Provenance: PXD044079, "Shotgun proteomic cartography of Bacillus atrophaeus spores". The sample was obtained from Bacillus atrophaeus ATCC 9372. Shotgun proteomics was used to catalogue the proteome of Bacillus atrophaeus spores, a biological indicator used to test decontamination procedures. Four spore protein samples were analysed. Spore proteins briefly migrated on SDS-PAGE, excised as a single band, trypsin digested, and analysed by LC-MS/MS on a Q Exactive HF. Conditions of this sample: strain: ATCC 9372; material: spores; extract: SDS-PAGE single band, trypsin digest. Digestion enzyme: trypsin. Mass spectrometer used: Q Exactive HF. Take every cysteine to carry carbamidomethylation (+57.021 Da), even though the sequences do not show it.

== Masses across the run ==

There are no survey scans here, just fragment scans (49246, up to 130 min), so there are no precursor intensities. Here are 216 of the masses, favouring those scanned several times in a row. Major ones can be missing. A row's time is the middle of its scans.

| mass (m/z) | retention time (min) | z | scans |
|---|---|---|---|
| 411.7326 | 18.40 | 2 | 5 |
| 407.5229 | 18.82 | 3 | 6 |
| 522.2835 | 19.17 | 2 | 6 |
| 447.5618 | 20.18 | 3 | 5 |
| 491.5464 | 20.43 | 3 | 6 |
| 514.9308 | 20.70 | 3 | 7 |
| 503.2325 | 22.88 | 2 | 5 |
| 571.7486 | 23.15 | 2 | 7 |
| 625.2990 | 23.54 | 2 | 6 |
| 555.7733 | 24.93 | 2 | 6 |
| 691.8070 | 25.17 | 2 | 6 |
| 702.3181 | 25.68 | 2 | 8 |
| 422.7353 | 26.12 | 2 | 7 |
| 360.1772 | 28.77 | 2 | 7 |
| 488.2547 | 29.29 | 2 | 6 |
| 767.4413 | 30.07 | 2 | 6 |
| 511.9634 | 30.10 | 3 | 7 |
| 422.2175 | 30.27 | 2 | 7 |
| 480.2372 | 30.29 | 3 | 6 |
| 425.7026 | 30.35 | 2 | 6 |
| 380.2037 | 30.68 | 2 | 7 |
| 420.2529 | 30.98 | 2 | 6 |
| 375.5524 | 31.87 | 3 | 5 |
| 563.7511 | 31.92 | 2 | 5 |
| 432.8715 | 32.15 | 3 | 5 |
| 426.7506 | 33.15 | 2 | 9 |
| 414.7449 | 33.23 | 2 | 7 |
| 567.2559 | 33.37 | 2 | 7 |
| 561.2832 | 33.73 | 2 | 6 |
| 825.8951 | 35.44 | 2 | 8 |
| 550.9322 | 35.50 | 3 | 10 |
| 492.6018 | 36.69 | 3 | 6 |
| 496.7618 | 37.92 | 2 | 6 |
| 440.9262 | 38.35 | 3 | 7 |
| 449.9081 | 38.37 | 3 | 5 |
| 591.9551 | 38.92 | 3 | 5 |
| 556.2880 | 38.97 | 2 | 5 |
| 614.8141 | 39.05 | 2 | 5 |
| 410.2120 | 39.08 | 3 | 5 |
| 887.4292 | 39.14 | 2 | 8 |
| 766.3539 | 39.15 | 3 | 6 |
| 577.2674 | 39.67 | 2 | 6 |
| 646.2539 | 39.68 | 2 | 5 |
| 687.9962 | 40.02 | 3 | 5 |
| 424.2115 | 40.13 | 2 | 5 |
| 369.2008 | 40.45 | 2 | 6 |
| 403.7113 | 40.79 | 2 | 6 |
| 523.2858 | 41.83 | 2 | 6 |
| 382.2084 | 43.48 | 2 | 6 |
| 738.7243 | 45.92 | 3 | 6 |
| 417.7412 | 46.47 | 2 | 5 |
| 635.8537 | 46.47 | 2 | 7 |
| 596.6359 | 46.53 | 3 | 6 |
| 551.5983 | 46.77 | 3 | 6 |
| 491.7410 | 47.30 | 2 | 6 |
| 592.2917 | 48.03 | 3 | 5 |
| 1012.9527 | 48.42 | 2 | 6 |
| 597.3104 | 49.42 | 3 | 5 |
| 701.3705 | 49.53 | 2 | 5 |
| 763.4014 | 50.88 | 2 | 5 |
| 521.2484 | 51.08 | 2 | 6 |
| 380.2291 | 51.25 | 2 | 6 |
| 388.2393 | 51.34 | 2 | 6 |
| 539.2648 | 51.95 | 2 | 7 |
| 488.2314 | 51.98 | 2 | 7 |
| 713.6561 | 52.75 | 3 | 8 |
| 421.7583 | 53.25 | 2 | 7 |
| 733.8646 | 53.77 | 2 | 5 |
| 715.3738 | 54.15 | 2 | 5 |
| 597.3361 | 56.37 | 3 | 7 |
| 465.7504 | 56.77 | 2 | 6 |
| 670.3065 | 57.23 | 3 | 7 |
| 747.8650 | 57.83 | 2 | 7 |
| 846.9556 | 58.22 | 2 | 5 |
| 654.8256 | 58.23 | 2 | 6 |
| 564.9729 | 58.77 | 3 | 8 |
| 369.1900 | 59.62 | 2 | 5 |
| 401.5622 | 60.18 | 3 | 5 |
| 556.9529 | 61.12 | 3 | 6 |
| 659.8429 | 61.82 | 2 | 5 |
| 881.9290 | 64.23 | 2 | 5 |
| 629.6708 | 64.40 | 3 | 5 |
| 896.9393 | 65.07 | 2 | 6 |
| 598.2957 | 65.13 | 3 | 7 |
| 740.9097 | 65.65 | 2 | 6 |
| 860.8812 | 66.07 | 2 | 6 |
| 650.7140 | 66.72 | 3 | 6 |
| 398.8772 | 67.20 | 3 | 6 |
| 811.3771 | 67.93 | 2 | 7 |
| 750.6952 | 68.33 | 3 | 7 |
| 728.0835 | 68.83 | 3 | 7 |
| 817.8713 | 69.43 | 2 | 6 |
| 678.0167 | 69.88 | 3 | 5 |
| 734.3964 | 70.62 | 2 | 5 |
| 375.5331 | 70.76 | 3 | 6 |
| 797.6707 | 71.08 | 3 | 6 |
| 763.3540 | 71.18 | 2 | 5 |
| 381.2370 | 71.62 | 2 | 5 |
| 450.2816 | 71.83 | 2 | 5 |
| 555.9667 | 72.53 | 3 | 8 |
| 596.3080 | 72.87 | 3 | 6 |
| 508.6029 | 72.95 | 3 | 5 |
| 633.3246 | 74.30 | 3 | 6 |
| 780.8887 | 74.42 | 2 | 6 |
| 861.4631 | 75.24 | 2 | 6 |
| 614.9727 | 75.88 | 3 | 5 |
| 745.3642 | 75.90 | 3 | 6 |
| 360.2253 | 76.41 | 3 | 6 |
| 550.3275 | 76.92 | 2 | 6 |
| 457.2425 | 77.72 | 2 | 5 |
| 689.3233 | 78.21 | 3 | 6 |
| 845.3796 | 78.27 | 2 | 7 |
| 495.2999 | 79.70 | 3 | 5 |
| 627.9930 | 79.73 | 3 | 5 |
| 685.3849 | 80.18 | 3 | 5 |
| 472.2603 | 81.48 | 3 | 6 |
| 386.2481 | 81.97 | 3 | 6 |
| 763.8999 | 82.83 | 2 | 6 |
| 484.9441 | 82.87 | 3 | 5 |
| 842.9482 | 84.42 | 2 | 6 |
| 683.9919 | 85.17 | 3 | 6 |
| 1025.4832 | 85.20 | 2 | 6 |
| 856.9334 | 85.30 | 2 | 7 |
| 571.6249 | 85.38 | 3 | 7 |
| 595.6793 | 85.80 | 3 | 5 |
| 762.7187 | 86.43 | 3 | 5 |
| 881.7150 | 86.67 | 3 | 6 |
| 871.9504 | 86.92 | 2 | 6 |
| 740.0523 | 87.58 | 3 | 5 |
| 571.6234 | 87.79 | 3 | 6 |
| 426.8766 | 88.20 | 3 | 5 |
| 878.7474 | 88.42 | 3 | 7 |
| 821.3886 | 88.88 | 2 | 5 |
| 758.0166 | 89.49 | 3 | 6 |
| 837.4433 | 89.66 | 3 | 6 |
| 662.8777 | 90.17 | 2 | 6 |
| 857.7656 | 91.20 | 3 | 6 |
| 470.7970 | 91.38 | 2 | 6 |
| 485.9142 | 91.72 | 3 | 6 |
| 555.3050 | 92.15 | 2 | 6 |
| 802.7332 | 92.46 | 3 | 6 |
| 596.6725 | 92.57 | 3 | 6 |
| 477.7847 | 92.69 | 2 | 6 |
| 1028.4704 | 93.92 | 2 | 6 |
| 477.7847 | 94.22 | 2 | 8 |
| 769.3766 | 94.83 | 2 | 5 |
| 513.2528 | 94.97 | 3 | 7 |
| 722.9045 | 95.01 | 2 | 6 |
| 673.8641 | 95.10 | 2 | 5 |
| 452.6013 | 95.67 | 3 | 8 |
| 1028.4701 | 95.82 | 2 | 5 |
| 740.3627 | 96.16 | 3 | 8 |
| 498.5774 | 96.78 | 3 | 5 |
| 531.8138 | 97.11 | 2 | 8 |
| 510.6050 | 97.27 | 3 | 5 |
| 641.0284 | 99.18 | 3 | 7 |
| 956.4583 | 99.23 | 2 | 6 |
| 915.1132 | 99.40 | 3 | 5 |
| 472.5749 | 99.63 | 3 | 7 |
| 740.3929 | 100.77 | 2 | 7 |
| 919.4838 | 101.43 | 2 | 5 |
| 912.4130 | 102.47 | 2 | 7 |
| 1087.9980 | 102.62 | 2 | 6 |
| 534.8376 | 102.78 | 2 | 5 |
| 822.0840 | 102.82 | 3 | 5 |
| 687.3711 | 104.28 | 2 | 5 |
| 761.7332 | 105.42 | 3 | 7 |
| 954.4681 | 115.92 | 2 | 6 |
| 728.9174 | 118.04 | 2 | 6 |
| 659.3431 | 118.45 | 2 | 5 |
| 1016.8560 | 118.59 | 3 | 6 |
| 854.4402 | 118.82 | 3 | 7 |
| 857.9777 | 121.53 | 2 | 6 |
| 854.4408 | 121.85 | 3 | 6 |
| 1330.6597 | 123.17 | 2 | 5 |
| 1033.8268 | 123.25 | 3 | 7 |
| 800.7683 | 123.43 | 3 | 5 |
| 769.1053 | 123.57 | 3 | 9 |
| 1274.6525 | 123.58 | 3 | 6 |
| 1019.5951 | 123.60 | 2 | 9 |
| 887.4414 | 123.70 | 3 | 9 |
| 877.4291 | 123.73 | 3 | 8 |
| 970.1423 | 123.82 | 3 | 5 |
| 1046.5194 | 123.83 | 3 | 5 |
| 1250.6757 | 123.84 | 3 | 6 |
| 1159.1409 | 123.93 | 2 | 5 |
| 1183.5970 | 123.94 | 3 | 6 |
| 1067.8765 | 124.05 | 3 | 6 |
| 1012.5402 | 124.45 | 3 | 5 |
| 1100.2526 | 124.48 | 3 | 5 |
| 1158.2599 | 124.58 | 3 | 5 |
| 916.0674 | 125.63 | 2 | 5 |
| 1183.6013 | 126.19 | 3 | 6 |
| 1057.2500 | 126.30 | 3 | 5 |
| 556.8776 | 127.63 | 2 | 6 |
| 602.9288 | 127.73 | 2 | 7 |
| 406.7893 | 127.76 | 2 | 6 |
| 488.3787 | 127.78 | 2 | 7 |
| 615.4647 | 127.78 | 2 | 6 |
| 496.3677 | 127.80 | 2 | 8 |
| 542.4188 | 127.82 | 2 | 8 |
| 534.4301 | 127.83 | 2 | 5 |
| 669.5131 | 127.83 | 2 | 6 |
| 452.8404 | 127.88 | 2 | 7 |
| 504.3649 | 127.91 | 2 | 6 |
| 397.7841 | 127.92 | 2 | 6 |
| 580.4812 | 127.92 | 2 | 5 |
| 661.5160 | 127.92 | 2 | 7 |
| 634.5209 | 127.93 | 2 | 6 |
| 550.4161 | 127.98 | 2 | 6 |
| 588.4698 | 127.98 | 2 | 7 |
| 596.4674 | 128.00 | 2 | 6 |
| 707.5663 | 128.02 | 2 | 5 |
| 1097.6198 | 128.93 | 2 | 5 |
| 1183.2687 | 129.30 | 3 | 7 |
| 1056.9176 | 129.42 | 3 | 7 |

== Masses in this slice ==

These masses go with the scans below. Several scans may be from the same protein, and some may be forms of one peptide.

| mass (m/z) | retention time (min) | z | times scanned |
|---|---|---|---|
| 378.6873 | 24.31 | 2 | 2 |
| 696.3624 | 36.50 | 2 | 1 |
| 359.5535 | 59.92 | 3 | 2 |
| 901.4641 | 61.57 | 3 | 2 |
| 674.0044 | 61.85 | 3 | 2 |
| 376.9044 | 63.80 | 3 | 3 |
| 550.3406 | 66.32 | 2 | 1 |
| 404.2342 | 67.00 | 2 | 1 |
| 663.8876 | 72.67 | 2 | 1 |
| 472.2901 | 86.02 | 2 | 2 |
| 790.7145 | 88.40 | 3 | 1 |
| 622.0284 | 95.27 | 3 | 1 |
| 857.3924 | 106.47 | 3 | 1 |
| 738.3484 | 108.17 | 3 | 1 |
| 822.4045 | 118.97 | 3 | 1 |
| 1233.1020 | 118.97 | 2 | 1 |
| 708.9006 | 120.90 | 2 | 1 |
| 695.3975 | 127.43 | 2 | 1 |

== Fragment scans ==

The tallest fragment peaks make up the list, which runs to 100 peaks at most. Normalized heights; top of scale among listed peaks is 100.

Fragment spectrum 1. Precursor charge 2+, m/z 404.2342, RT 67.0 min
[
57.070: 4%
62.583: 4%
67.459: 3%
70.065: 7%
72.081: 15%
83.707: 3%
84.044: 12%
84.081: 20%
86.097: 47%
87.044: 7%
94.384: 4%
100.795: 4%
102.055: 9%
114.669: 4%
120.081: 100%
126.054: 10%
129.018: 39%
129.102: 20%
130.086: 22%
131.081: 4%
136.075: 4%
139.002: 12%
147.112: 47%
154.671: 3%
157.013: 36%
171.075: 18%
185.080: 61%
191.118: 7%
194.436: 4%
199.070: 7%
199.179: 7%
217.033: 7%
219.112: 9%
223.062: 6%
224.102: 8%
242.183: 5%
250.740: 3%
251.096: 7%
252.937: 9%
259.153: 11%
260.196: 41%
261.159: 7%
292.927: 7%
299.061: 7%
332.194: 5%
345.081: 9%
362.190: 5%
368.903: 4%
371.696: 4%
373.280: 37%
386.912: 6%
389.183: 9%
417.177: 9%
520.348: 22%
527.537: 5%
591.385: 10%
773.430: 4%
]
Peak assignments:
y1 +K 147.112
y2 +L 260.196
y3 +L 373.280
y4 +F 520.348
y5 +A 591.385
y1-18 129.102
y1-17 130.086
y2-18 242.183
b2-18 199.070
b4-18 417.177
a1 102.055
int AF-28 191.118
int AF 219.112
int FL 261.159
int AFL 332.194
immonium E-18 84.044
immonium K-17 84.081
immonium L/I 86.097
immonium F 120.081
Best match: ESAFLLK [0.99]

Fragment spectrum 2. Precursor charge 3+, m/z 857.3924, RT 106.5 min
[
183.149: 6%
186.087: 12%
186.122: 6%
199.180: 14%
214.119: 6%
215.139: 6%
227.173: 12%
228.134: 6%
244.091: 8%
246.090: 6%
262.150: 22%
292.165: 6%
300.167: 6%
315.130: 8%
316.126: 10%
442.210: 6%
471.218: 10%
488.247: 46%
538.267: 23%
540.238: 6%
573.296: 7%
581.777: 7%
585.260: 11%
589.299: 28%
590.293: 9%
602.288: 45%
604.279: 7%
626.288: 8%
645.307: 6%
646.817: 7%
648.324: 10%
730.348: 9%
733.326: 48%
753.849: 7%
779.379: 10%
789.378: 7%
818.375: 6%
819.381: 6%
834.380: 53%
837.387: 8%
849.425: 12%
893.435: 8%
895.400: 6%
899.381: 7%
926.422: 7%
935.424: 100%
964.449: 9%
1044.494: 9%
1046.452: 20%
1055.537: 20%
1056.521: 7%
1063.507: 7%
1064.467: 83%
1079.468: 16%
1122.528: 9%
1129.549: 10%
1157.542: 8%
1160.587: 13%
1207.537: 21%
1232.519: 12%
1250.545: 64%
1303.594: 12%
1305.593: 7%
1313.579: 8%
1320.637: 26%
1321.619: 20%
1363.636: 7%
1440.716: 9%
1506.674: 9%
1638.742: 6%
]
Peak assignments:
y2 +SR 262.150
y4 +PE 488.247
y5 +N 602.288
y6 +M 733.326
y7 +T 834.380
y8 +T 935.424
y9 +E 1064.467
y10 +W 1250.545
y11 +L 1363.636
b2 +YK 292.165
b6 648.324
b7 +M 779.379
b8 +N 893.435
b9 +A 964.449
b10 +D 1079.468
b10(2+) 540.238
b11 +Q 1207.537
b11(2+) 604.279
b12 +L 1320.637
b13(2+) +W 753.849
b14(2+) +E 818.375
y4-17 471.218
y5-17 585.260
y9-18 1046.452
y10-18 1232.519
b12-17 1303.594
int NA 186.087
int KG 186.122
int GLG 228.134
int DQ 244.091
int MN 246.090
int ADQ 315.130
int WE 316.126
Best match: YKGLGEMNADQLWETTMNPESR [0.99]

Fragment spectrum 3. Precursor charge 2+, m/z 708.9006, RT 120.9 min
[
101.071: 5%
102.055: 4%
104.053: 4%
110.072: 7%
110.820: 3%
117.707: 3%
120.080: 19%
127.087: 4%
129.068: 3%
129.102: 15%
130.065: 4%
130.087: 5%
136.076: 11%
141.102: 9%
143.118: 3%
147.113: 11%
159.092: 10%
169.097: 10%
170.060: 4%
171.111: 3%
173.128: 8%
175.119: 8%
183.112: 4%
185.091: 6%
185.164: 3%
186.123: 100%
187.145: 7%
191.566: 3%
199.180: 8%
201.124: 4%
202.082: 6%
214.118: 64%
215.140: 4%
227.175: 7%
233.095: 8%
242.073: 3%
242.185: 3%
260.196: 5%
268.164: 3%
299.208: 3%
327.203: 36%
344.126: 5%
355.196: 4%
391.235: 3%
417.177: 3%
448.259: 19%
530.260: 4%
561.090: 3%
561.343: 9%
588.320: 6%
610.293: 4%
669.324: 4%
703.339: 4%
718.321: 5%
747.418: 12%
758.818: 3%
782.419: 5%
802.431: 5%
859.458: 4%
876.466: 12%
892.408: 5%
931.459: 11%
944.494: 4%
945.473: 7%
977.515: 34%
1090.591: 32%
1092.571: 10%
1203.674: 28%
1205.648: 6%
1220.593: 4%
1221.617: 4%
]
Peak assignments:
y1 +K 147.113
y2 +L 260.196
y3 +M 391.235
y4 +G 448.259
y5 +L 561.343
y6 +W 747.418
y7 +E 876.466
y8 +T 977.515
y9 +L 1090.591
y10 +L 1203.674
b2 +NV 214.118
b3 +L 327.203
y1-18 129.102
y1-17 130.087
y2-18 242.185
a2 186.123
a3 299.208
int LG-28 143.118
int LG 171.111
int LT-28 187.145
int LL-28 199.180
int LT 215.140
int LL 227.175
int TEW 417.177
int LTEW 530.260
immonium E 102.055
immonium M 104.053
immonium W 159.092
Best match: NVLLTEWLGMLK [0.99]

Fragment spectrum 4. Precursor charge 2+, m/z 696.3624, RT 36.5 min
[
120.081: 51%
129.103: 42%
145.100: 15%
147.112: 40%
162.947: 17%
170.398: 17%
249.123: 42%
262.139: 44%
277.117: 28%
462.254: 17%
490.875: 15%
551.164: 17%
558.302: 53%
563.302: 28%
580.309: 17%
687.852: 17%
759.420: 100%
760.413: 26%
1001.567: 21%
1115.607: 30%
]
Peak assignments:
y1 +K 147.112
y2 +D 262.139
y4 +SL 462.254
y5 +T 563.302
y7 +PV 759.420
y10 +GGK 1001.567
y11 +N 1115.607
y11(2+) 558.302
b2 +FE 277.117
y1-18 129.103
a2 249.123
precursor-17(2+) 687.852
immonium F 120.081
Best match: FENGGKPVTSLDK [0.99]

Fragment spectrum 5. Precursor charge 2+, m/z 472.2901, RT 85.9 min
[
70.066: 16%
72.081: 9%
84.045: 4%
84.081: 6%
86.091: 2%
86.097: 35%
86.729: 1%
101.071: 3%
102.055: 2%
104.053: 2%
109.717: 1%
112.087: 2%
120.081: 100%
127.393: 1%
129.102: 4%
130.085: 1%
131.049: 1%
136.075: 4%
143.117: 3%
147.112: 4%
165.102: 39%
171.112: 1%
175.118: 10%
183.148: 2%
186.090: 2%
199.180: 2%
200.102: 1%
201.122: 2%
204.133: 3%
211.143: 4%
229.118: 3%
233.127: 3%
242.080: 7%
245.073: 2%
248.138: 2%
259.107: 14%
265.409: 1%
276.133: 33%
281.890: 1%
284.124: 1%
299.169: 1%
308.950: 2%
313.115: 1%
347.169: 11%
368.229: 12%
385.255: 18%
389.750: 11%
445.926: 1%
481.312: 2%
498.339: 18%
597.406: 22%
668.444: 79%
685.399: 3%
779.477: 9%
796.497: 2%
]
Peak assignments:
y1 +R 175.118
y3 +PL 385.255
y4 +L 498.339
y5 +V 597.406
y6 +A 668.444
y7 +Q 796.497
b2 +FQ 276.133
b3 +A 347.169
y3-17 368.229
y4-17 481.312
y7-17 779.477
b2-17 259.107
a2 248.138
int AV-28 143.117
int AV 171.112
int LP-28 183.148
int QA 200.102
int LP 211.143
int QAV 299.169
immonium P 70.066
immonium V 72.081
immonium Q-17 84.045
immonium L/I 86.097
immonium Q 101.071
immonium R-17 112.087
immonium F 120.081
Best match: FQAVLPLR [0.99]

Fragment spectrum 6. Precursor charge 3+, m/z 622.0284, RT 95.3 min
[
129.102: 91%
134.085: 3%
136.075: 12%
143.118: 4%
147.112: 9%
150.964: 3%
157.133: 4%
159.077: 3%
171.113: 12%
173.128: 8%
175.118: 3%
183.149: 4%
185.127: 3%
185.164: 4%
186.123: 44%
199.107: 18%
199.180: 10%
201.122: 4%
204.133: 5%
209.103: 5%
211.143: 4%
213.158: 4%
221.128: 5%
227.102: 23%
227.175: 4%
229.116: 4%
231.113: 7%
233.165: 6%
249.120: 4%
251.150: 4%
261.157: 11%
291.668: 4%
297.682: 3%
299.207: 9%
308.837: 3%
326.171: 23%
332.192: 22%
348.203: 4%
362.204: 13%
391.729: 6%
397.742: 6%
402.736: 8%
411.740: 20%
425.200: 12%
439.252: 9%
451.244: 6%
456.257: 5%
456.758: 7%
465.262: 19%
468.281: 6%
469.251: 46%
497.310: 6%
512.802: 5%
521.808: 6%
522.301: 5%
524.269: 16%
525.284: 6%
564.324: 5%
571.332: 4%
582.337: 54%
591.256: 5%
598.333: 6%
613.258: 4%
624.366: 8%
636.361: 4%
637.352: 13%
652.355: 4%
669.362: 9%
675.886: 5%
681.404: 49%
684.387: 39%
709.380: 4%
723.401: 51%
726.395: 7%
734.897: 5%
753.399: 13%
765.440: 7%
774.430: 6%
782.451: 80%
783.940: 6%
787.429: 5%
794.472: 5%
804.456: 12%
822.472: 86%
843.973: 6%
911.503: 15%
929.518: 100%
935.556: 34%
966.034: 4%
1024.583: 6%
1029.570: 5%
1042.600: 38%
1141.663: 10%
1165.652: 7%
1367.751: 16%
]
Peak assignments:
y1 +K 147.112
y2 +G 204.133
y3 +G 261.157
y4 +A 332.192
y5 +H 469.251
y6 +L 582.337
y6(2+) 291.668
y7 +V 681.404
y8 +T 782.451
y8(2+) 391.729
y9 +F 929.518
y9(2+) 465.262
y10 +I 1042.600
y10(2+) 521.808
y11 +V 1141.663
y11(2+) 571.332
y13 +PE 1367.751
y13(2+) 684.387
b2 +LG 171.113
b3 +K 299.207
b5 +PT 497.310
b6(2+) +P 297.682
b7 +E 723.401
b7(2+) 362.204
b8 +V 822.472
b8(2+) 411.740
b9 +I 935.556
b9(2+) 468.281
y1-18 129.102
y2-18 186.123
y9-18 911.503
y9-18(2+) 456.257
y10-18 1024.583
y10-18(2+) 512.802
y14-17(2+) 726.395
y15-18(2+) 774.430
b8-18 804.456
b8-18(2+) 402.736
b11-18 1165.652
a2 143.118
a8 794.472
int TV-28 173.128
int VI-28 185.164
int PT 199.107
int TV 201.122
int HA 209.103
int VI 213.158
int PE 227.102
int EV 229.116
int LH 251.150
int PEV 326.171
int PTPE 425.200
int PEVI 439.252
int PTPEV 524.269
int PTPEVI 637.352
Best match: LGKPTPEVIFTVLHAGGK [0.99]

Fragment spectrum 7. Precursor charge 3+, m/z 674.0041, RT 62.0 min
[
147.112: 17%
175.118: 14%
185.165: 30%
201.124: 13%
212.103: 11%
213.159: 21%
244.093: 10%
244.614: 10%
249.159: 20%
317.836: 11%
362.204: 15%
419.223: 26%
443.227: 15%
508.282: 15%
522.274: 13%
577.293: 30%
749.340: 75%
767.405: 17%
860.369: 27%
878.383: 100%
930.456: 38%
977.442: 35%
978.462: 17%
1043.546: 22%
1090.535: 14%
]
Peak assignments:
y1 +K 147.112
y4 +GSA 362.204
y5 +G 419.223
y7 +SA 577.293
y9 +GD 749.340
y10 +E 878.383
y11 +V 977.442
y12 +L 1090.535
b2 +NP 212.103
b7 767.405
b8 +Y 930.456
b9 +L 1043.546
b9(2+) 522.274
y2-17 201.124
y10-18 860.369
int LV-28 185.165
int LV 213.159
int NE 244.093
int AKNE 443.227
Best match: NPAKNELYLVEGDSAGGSAK [0.99]

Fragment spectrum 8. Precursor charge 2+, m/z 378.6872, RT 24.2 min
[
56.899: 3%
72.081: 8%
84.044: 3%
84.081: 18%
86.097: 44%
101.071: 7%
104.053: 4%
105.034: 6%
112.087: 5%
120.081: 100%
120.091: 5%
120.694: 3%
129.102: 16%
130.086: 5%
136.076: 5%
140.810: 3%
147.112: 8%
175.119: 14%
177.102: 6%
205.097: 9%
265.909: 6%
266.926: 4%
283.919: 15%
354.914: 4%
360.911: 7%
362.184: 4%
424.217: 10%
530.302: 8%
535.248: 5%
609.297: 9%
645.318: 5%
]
Peak assignments:
y1 +K 147.112
y4 +GGY 424.217
y6 +GQ 609.297
b2 +FG 205.097
y1-18 129.102
y1-17 130.086
y5-17 535.248
a2 177.102
immonium Q-17 84.044
immonium K-17 84.081
immonium Q 101.071
immonium F 120.081
immonium Y 136.076
Best match: FGQGGYK [0.98]

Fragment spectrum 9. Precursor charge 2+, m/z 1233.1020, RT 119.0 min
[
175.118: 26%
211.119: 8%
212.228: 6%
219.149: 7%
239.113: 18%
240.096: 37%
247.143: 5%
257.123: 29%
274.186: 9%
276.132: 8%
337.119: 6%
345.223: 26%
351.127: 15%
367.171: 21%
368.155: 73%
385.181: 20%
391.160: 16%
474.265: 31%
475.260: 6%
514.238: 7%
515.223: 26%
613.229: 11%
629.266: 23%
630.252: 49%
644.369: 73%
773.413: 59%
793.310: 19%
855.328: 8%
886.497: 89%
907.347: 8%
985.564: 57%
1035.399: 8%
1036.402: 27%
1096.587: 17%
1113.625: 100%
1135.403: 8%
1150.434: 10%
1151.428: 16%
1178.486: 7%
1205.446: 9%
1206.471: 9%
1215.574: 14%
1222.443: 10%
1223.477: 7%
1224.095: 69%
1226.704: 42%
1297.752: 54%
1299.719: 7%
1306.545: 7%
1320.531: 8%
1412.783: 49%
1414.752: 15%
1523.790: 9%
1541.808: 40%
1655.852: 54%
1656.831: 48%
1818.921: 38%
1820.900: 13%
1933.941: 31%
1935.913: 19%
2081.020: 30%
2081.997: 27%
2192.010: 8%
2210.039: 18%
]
Peak assignments:
y1 +R 175.118
y2 +V 274.186
y3 +A 345.223
y4 +E 474.265
y6 +GL 644.369
y7 +E 773.413
y8 +L 886.497
y9 +V 985.564
y10 +Q 1113.625
y11 +I 1226.704
y12 +A 1297.752
y14 +ED 1541.808
y15 +N 1655.852
y16 +Y 1818.921
y17 +D 1933.941
y18 +F 2081.020
b2 +QQ 257.123
b3 +Q 385.181
b19 2192.010
y10-17 1096.587
y14-18 1523.790
b2-18 239.113
b2-17 240.096
b3-18 367.171
b3-17 368.155
b4-18 514.238
b4-17 515.223
b5-18 629.266
b5-17 630.252
b6-17 793.310
b7-17 907.347
b8-17 1036.402
b9-18 1150.434
b9-17 1151.428
precursor-18(2+) 1224.095
int QF 276.132
int QFD 391.160
Best match: QQQFDYNEDAIQVLEGLEAVR [0.99]

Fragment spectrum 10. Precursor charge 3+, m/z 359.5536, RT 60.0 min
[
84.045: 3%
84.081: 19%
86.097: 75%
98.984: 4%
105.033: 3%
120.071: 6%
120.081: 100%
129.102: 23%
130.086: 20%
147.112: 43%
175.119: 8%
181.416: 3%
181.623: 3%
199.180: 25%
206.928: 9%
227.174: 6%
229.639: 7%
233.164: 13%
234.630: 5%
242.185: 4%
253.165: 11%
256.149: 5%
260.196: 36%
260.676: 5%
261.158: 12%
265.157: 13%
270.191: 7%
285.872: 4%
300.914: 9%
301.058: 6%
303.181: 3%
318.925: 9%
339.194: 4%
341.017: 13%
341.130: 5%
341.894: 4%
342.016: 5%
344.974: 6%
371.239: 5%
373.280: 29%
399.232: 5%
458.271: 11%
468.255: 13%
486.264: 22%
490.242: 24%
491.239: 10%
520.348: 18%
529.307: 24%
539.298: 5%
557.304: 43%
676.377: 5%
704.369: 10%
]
Compared with scan 1, this peptide measures about 269.19 Da heavier. Recurring here: that scan's y1, y2, y3 and y4.
Peak assignments:
y1 +K 147.112
y2 +L 260.196
y3 +L 373.280
y4 +F 520.348
y4(2+) 260.676
b2 +LR 270.191
b3 +E 399.232
b4 +S 486.264
b5 +A 557.304
b6 +F 704.369
y1-18 129.102
y1-17 130.086
y2-18 242.185
b2-17 253.165
b4-18 468.255
b4-18(2+) 234.630
b5-18 539.298
a3 371.239
a4 458.271
a5 529.307
a6 676.377
int LL-28 199.180
int LL 227.174
int FL-28 233.164
int FL 261.158
immonium E-18 84.045
immonium K-17 84.081
immonium L/I 86.097
immonium F 120.081
Best match: LRESAFLLK [0.99]

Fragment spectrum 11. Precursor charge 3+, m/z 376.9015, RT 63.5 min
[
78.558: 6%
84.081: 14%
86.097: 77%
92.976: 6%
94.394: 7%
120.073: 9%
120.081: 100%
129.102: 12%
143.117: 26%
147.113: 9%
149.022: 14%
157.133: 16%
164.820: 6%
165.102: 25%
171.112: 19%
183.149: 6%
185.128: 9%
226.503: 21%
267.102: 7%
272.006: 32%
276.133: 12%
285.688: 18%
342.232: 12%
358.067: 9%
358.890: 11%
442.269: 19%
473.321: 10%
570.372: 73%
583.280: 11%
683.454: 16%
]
Against scan 5, this peptide measures about 185.12 Da heavier. The peaks in common include that scan's b2. Shifted by that mass: scan 5's y3 to 570.372 (y5 here), y4 to 683.454 (y6 here).
Peak assignments:
y1 +K 147.113
y4 +LRG 473.321
y5 +P 570.372
y5(2+) 285.688
y6 +L 683.454
y6(2+) 342.232
b2 +FQ 276.133
y1-18 129.102
int AV-28 143.117
int AV 171.112
immonium K-17 84.081
immonium L/I 86.097
immonium F 120.081
Best match: FQAVLPLRGK [0.99]

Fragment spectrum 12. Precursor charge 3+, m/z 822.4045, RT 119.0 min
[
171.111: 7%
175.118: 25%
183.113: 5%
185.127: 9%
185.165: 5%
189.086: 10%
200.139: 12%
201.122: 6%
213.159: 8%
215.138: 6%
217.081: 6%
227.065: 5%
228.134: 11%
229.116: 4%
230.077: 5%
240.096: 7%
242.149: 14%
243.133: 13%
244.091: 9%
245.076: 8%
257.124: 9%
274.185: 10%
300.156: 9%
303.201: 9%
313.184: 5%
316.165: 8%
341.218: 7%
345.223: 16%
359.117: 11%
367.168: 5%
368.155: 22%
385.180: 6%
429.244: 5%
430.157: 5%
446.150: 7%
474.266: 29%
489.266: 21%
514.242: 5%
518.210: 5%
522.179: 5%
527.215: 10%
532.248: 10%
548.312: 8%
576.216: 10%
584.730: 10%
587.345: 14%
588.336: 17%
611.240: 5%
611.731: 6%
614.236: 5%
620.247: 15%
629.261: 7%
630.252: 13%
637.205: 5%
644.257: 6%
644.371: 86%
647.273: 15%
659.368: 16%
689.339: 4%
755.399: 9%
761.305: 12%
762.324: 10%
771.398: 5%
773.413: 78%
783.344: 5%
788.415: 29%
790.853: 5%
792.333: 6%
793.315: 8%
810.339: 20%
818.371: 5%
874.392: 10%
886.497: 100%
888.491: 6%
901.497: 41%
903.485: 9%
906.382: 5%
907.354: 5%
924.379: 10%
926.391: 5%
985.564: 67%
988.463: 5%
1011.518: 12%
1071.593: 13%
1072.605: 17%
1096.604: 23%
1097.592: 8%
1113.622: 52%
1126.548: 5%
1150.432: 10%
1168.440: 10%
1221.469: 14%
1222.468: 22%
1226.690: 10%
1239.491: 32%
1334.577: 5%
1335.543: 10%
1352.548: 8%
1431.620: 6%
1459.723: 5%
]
The same neutral mass as scan 9, in a different charge state and at about the same time. The peaks in common include scan 9's y3, y4, y6, y7, y8, y9, y10 and y11.
Peak assignments:
y1 +R 175.118
y2 +V 274.185
y3 +A 345.223
y4 +E 474.266
y5 +L 587.345
y6 +G 644.371
y7 +E 773.413
y8 +L 886.497
y9 +V 985.564
y10 +Q 1113.622
y11 +I 1226.690
y14(2+) +EDA 771.398
b2 +QQ 257.124
b3 +Q 385.180
b4 +F 532.248
b5 +D 647.273
b6 +Y 810.339
b7 +N 924.379
b9 +ED 1168.440
b10 +A 1239.491
y7-18 755.399
y10-17 1096.604
y10-18(2+) 548.312
b2-17 240.096
b3-18 367.168
b3-17 368.155
b4-18 514.242
b5-18 629.261
b5-17 630.252
b6-18 792.333
b6-17 793.315
b7-18 906.382
b7-17 907.354
b9-18 1150.432
b10-18 1221.469
b10-17 1222.468
b11-17 1335.543
int GL 171.111
int AI 185.127
int VL-28 185.165
int QV-28 200.139
int VL 213.159
int LE-28 215.138
int ED-28 217.081
int ED-18 227.065
int QV 228.134
int IQ 242.149
int LE 243.133
int NE 244.091
int ED 245.076
int DAI 300.156
int AIQ 313.184
int IQV 341.218
int NED 359.117
int NEDA 430.157
int DYNE 522.179
Best match: QQQFDYNEDAIQVLEGLEAVR [0.99]

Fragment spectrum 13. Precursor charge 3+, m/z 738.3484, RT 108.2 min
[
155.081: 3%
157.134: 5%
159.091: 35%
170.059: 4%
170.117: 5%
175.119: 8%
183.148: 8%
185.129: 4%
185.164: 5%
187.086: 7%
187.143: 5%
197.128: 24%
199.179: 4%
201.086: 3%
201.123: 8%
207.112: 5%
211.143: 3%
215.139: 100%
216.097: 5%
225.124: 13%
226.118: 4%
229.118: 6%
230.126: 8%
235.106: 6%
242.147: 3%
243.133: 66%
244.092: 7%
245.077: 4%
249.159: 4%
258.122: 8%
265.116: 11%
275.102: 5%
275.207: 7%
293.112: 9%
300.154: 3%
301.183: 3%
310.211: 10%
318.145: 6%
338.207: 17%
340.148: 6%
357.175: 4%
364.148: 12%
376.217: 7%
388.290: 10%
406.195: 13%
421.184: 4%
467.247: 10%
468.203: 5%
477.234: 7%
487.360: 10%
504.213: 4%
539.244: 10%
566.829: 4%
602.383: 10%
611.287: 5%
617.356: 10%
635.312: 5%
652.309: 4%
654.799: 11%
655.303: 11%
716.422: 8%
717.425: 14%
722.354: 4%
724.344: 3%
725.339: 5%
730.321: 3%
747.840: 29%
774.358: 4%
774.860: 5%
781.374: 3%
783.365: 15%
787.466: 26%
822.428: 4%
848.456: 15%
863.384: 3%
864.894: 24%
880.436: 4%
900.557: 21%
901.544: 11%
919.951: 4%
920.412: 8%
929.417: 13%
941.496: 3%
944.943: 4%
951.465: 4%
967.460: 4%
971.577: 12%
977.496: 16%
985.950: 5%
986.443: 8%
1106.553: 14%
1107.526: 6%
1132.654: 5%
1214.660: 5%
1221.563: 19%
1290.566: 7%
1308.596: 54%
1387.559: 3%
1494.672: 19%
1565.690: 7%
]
Peak assignments:
y2 +KK 275.207
y3 +L 388.290
y4 +V 487.360
y5 +D 602.383
y6 +D 717.425
y7 +M 848.456
y8 +E 977.496
y9 +E 1106.553
y10 +D 1221.563
y10(2+) 611.287
y11 +S 1308.596
y11(2+) 654.799
y12 +W 1494.672
y12(2+) 747.840
y13 +A 1565.690
y13(2+) 783.365
y14(2+) +Y 864.894
y15(2+) +E 929.417
y16(2+) +I 985.950
b2 +EI 243.133
y11-18 1290.566
y13-18(2+) 774.358
y13-17(2+) 774.860
y15-18(2+) 920.412
b2-18 225.124
b3-18 338.207
b4-18 467.247
a2 215.139
int YA-28 207.112
int AW-28 230.126
int YA 235.106
int DE 245.077
int AW 258.122
int EY-28 265.116
int EY-18 275.102
int EY 293.112
int EYA 364.148
int IEY 406.195
int YAW 421.184
int IEYA 477.234
immonium W 159.091
y11(2+) M+1 655.303
y16(2+) M+1 986.443
Best match: EIIEYAWSDEEMDDVLKK [0.99]

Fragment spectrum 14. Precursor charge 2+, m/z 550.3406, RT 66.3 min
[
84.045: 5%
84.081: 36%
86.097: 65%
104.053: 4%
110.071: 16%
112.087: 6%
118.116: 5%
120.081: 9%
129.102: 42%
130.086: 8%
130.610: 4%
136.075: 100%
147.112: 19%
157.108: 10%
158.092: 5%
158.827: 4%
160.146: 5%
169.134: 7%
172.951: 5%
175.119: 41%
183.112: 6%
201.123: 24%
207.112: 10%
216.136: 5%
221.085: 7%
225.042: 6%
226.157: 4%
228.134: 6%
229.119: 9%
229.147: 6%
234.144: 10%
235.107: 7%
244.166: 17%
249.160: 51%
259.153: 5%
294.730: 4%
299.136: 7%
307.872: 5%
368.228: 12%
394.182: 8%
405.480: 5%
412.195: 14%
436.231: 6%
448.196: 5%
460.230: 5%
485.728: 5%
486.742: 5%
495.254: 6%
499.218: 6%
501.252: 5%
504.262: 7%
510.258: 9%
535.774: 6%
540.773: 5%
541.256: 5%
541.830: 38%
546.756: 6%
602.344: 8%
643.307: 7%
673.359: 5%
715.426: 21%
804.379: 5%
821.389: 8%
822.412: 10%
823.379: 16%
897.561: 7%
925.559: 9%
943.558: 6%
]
Peak assignments:
y1 +R 175.119
y8 943.558
b5 602.344
b6 +L 715.426
b8 +PL 925.559
y1-18 157.108
y1-17 158.092
y3-17 368.228
a8 897.561
precursor-17(2+) 541.830
immonium Q-17 84.045
immonium L/I 86.097
immonium R-17 112.087
immonium F 120.081
Best match: RFQAVLPLR [0.98]

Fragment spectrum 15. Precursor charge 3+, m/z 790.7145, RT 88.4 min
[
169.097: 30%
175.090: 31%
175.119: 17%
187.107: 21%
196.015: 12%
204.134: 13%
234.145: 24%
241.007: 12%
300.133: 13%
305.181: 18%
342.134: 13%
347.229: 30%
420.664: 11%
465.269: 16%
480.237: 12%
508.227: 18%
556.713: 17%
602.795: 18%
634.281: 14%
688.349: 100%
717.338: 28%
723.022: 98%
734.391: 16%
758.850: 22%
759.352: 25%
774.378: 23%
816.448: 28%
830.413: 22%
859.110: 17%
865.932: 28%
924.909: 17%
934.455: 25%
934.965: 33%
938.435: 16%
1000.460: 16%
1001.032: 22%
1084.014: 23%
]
Peak assignments:
y2 +SK 234.145
y3 +I 347.229
y6 +PED 688.349
y7 +K 816.448
y8(2+) +L 465.269
y10(2+) +CD 602.795
y12(2+) +ND 717.338
y14(2+) +LL 830.413
y15(2+) +A 865.932
y16(2+) +H 934.455
y19(2+) +PAM 1084.014
y19(3+) 723.022
b3 +AMP 300.133
a2 175.090
int PA 169.097
y16(2+) M+1 934.965
Best match: AMPAMHALLNDCDLKPEDISK picked at isotope +1 [0.99]

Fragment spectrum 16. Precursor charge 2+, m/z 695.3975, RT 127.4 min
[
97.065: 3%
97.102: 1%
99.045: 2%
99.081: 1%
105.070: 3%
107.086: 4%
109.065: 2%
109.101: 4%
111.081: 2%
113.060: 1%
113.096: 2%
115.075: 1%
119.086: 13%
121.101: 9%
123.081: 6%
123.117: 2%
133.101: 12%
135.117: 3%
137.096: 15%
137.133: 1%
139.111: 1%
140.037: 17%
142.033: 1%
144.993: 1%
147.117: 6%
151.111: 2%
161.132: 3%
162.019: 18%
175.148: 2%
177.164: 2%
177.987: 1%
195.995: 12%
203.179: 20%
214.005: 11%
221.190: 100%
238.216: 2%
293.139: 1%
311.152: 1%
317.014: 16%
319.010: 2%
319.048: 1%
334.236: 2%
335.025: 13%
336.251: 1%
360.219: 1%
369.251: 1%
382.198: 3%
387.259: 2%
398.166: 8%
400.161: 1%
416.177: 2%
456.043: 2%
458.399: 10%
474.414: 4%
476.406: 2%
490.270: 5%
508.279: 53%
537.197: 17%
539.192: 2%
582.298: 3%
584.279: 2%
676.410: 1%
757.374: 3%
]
Peak assignments:
b4 369.251
Best match: VVVAKGPGSYTGVR [0.40]; or something unlisted [0.60]

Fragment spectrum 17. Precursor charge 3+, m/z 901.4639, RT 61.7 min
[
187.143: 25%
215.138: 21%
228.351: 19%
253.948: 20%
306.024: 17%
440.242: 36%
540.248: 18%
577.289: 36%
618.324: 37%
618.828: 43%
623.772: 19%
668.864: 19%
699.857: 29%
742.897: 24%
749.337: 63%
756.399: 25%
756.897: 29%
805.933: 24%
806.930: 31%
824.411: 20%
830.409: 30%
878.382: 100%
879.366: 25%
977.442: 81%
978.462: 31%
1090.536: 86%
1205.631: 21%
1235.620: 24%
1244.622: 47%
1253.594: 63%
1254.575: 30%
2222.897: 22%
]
Relative to scan 7, this peptide measures about 682.38 Da heavier. Shared peaks include that scan's y7, y9, y10, y11 and y12.
Peak assignments:
y7 577.289
y9 +GD 749.337
y10 +E 878.382
y11 +V 977.442
y12 +L 1090.536
y13 +Y 1253.594
y25(2+) 1244.622
b2 +LT 215.138
b5 +PAG 440.242
b15(2+) 806.930
y25-18(2+) 1235.620
a2 187.143
Best match: LTPAGSRNPAKNELYLVEGDSAGGSAK [0.90]

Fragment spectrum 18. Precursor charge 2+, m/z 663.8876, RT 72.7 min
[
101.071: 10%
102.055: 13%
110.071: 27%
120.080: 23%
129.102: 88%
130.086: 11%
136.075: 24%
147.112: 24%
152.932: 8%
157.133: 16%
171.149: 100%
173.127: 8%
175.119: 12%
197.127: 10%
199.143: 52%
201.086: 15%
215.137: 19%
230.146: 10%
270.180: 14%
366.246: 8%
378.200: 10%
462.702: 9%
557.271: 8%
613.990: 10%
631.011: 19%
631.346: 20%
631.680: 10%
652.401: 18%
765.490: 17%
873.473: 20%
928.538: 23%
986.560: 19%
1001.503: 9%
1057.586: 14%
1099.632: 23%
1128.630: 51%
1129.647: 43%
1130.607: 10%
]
Peak assignments:
y1 +K 147.112
y5 652.401
y6 +I 765.490
y7 +Y 928.538
y8 +E 1057.586
y9 +A 1128.630
b2 +VV 199.143
b3 +A 270.180
y1-18 129.102
y1-17 130.086
a2 171.149
int IT-18 197.127
int AE 201.086
int IT 215.137
int YIT 378.200
immonium E 102.055
immonium Y 136.075
Best match: VVAEYITYLKK [0.99]

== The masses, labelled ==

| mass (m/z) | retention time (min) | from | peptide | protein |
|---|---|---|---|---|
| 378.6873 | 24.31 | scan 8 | FGQGGYK | parE |
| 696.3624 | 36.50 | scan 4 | FENGGKPVTSLDK | parE |
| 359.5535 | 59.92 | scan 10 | LRESAFLLK | parE |
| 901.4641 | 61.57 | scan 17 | LTPAGSRNPAKNELYLVEGDSAGGSAK | parE |
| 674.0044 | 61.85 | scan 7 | NPAKNELYLVEGDSAGGSAK | parE |
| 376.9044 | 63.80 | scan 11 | FQAVLPLRGK | parE |
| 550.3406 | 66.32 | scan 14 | RFQAVLPLR | parE |
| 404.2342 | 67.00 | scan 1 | ESAFLLK | parE |
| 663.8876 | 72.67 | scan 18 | VVAEYITYLKK | Chaperone or protease (A0ABM5LTH1) |
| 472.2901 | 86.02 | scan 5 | FQAVLPLR | parE |
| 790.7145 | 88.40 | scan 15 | AMPAMHALLNDCDLKPEDISK picked at isotope +1 | Chaperone or protease (A0ABM5LTH1) |
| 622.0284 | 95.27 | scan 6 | LGKPTPEVIFTVLHAGGK | parE |
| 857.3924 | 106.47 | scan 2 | YKGLGEMNADQLWETTMNPESR | parE |
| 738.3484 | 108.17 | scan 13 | EIIEYAWSDEEMDDVLKK | parE |
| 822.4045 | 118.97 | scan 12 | QQQFDYNEDAIQVLEGLEAVR | parE |
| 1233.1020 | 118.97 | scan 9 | QQQFDYNEDAIQVLEGLEAVR | parE |
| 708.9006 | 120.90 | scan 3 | NVLLTEWLGMLK | Chaperone or protease (A0ABM5LTH1) |
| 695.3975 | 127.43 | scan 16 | VVVAKGPGSYTGVR (only a guess) | Chaperone or protease (A0ABM5LTH1), if the peptide is right |

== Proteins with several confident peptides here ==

- Scans 1, 2, 4, 5, 6, 7, 8, 9, 10, 11, 12, 13, 14 and 17: 13 peptides of DNA topoisomerase 4 subunit B (parE, A0ABM5LWY9). These scans cover residues 5-25, 89-113, 148-160, 194-202, 413-439, 445-455, 550-567 and 577-598 of its 656 residues.
- Scans 3, 15 and 18: 3 peptides of Chaperone or protease (BATR1942_00480, A0ABM5LTH1). These scans cover residues 23-33, 39-59 and 141-152 of its 229 residues. Scan 16 may belong here too.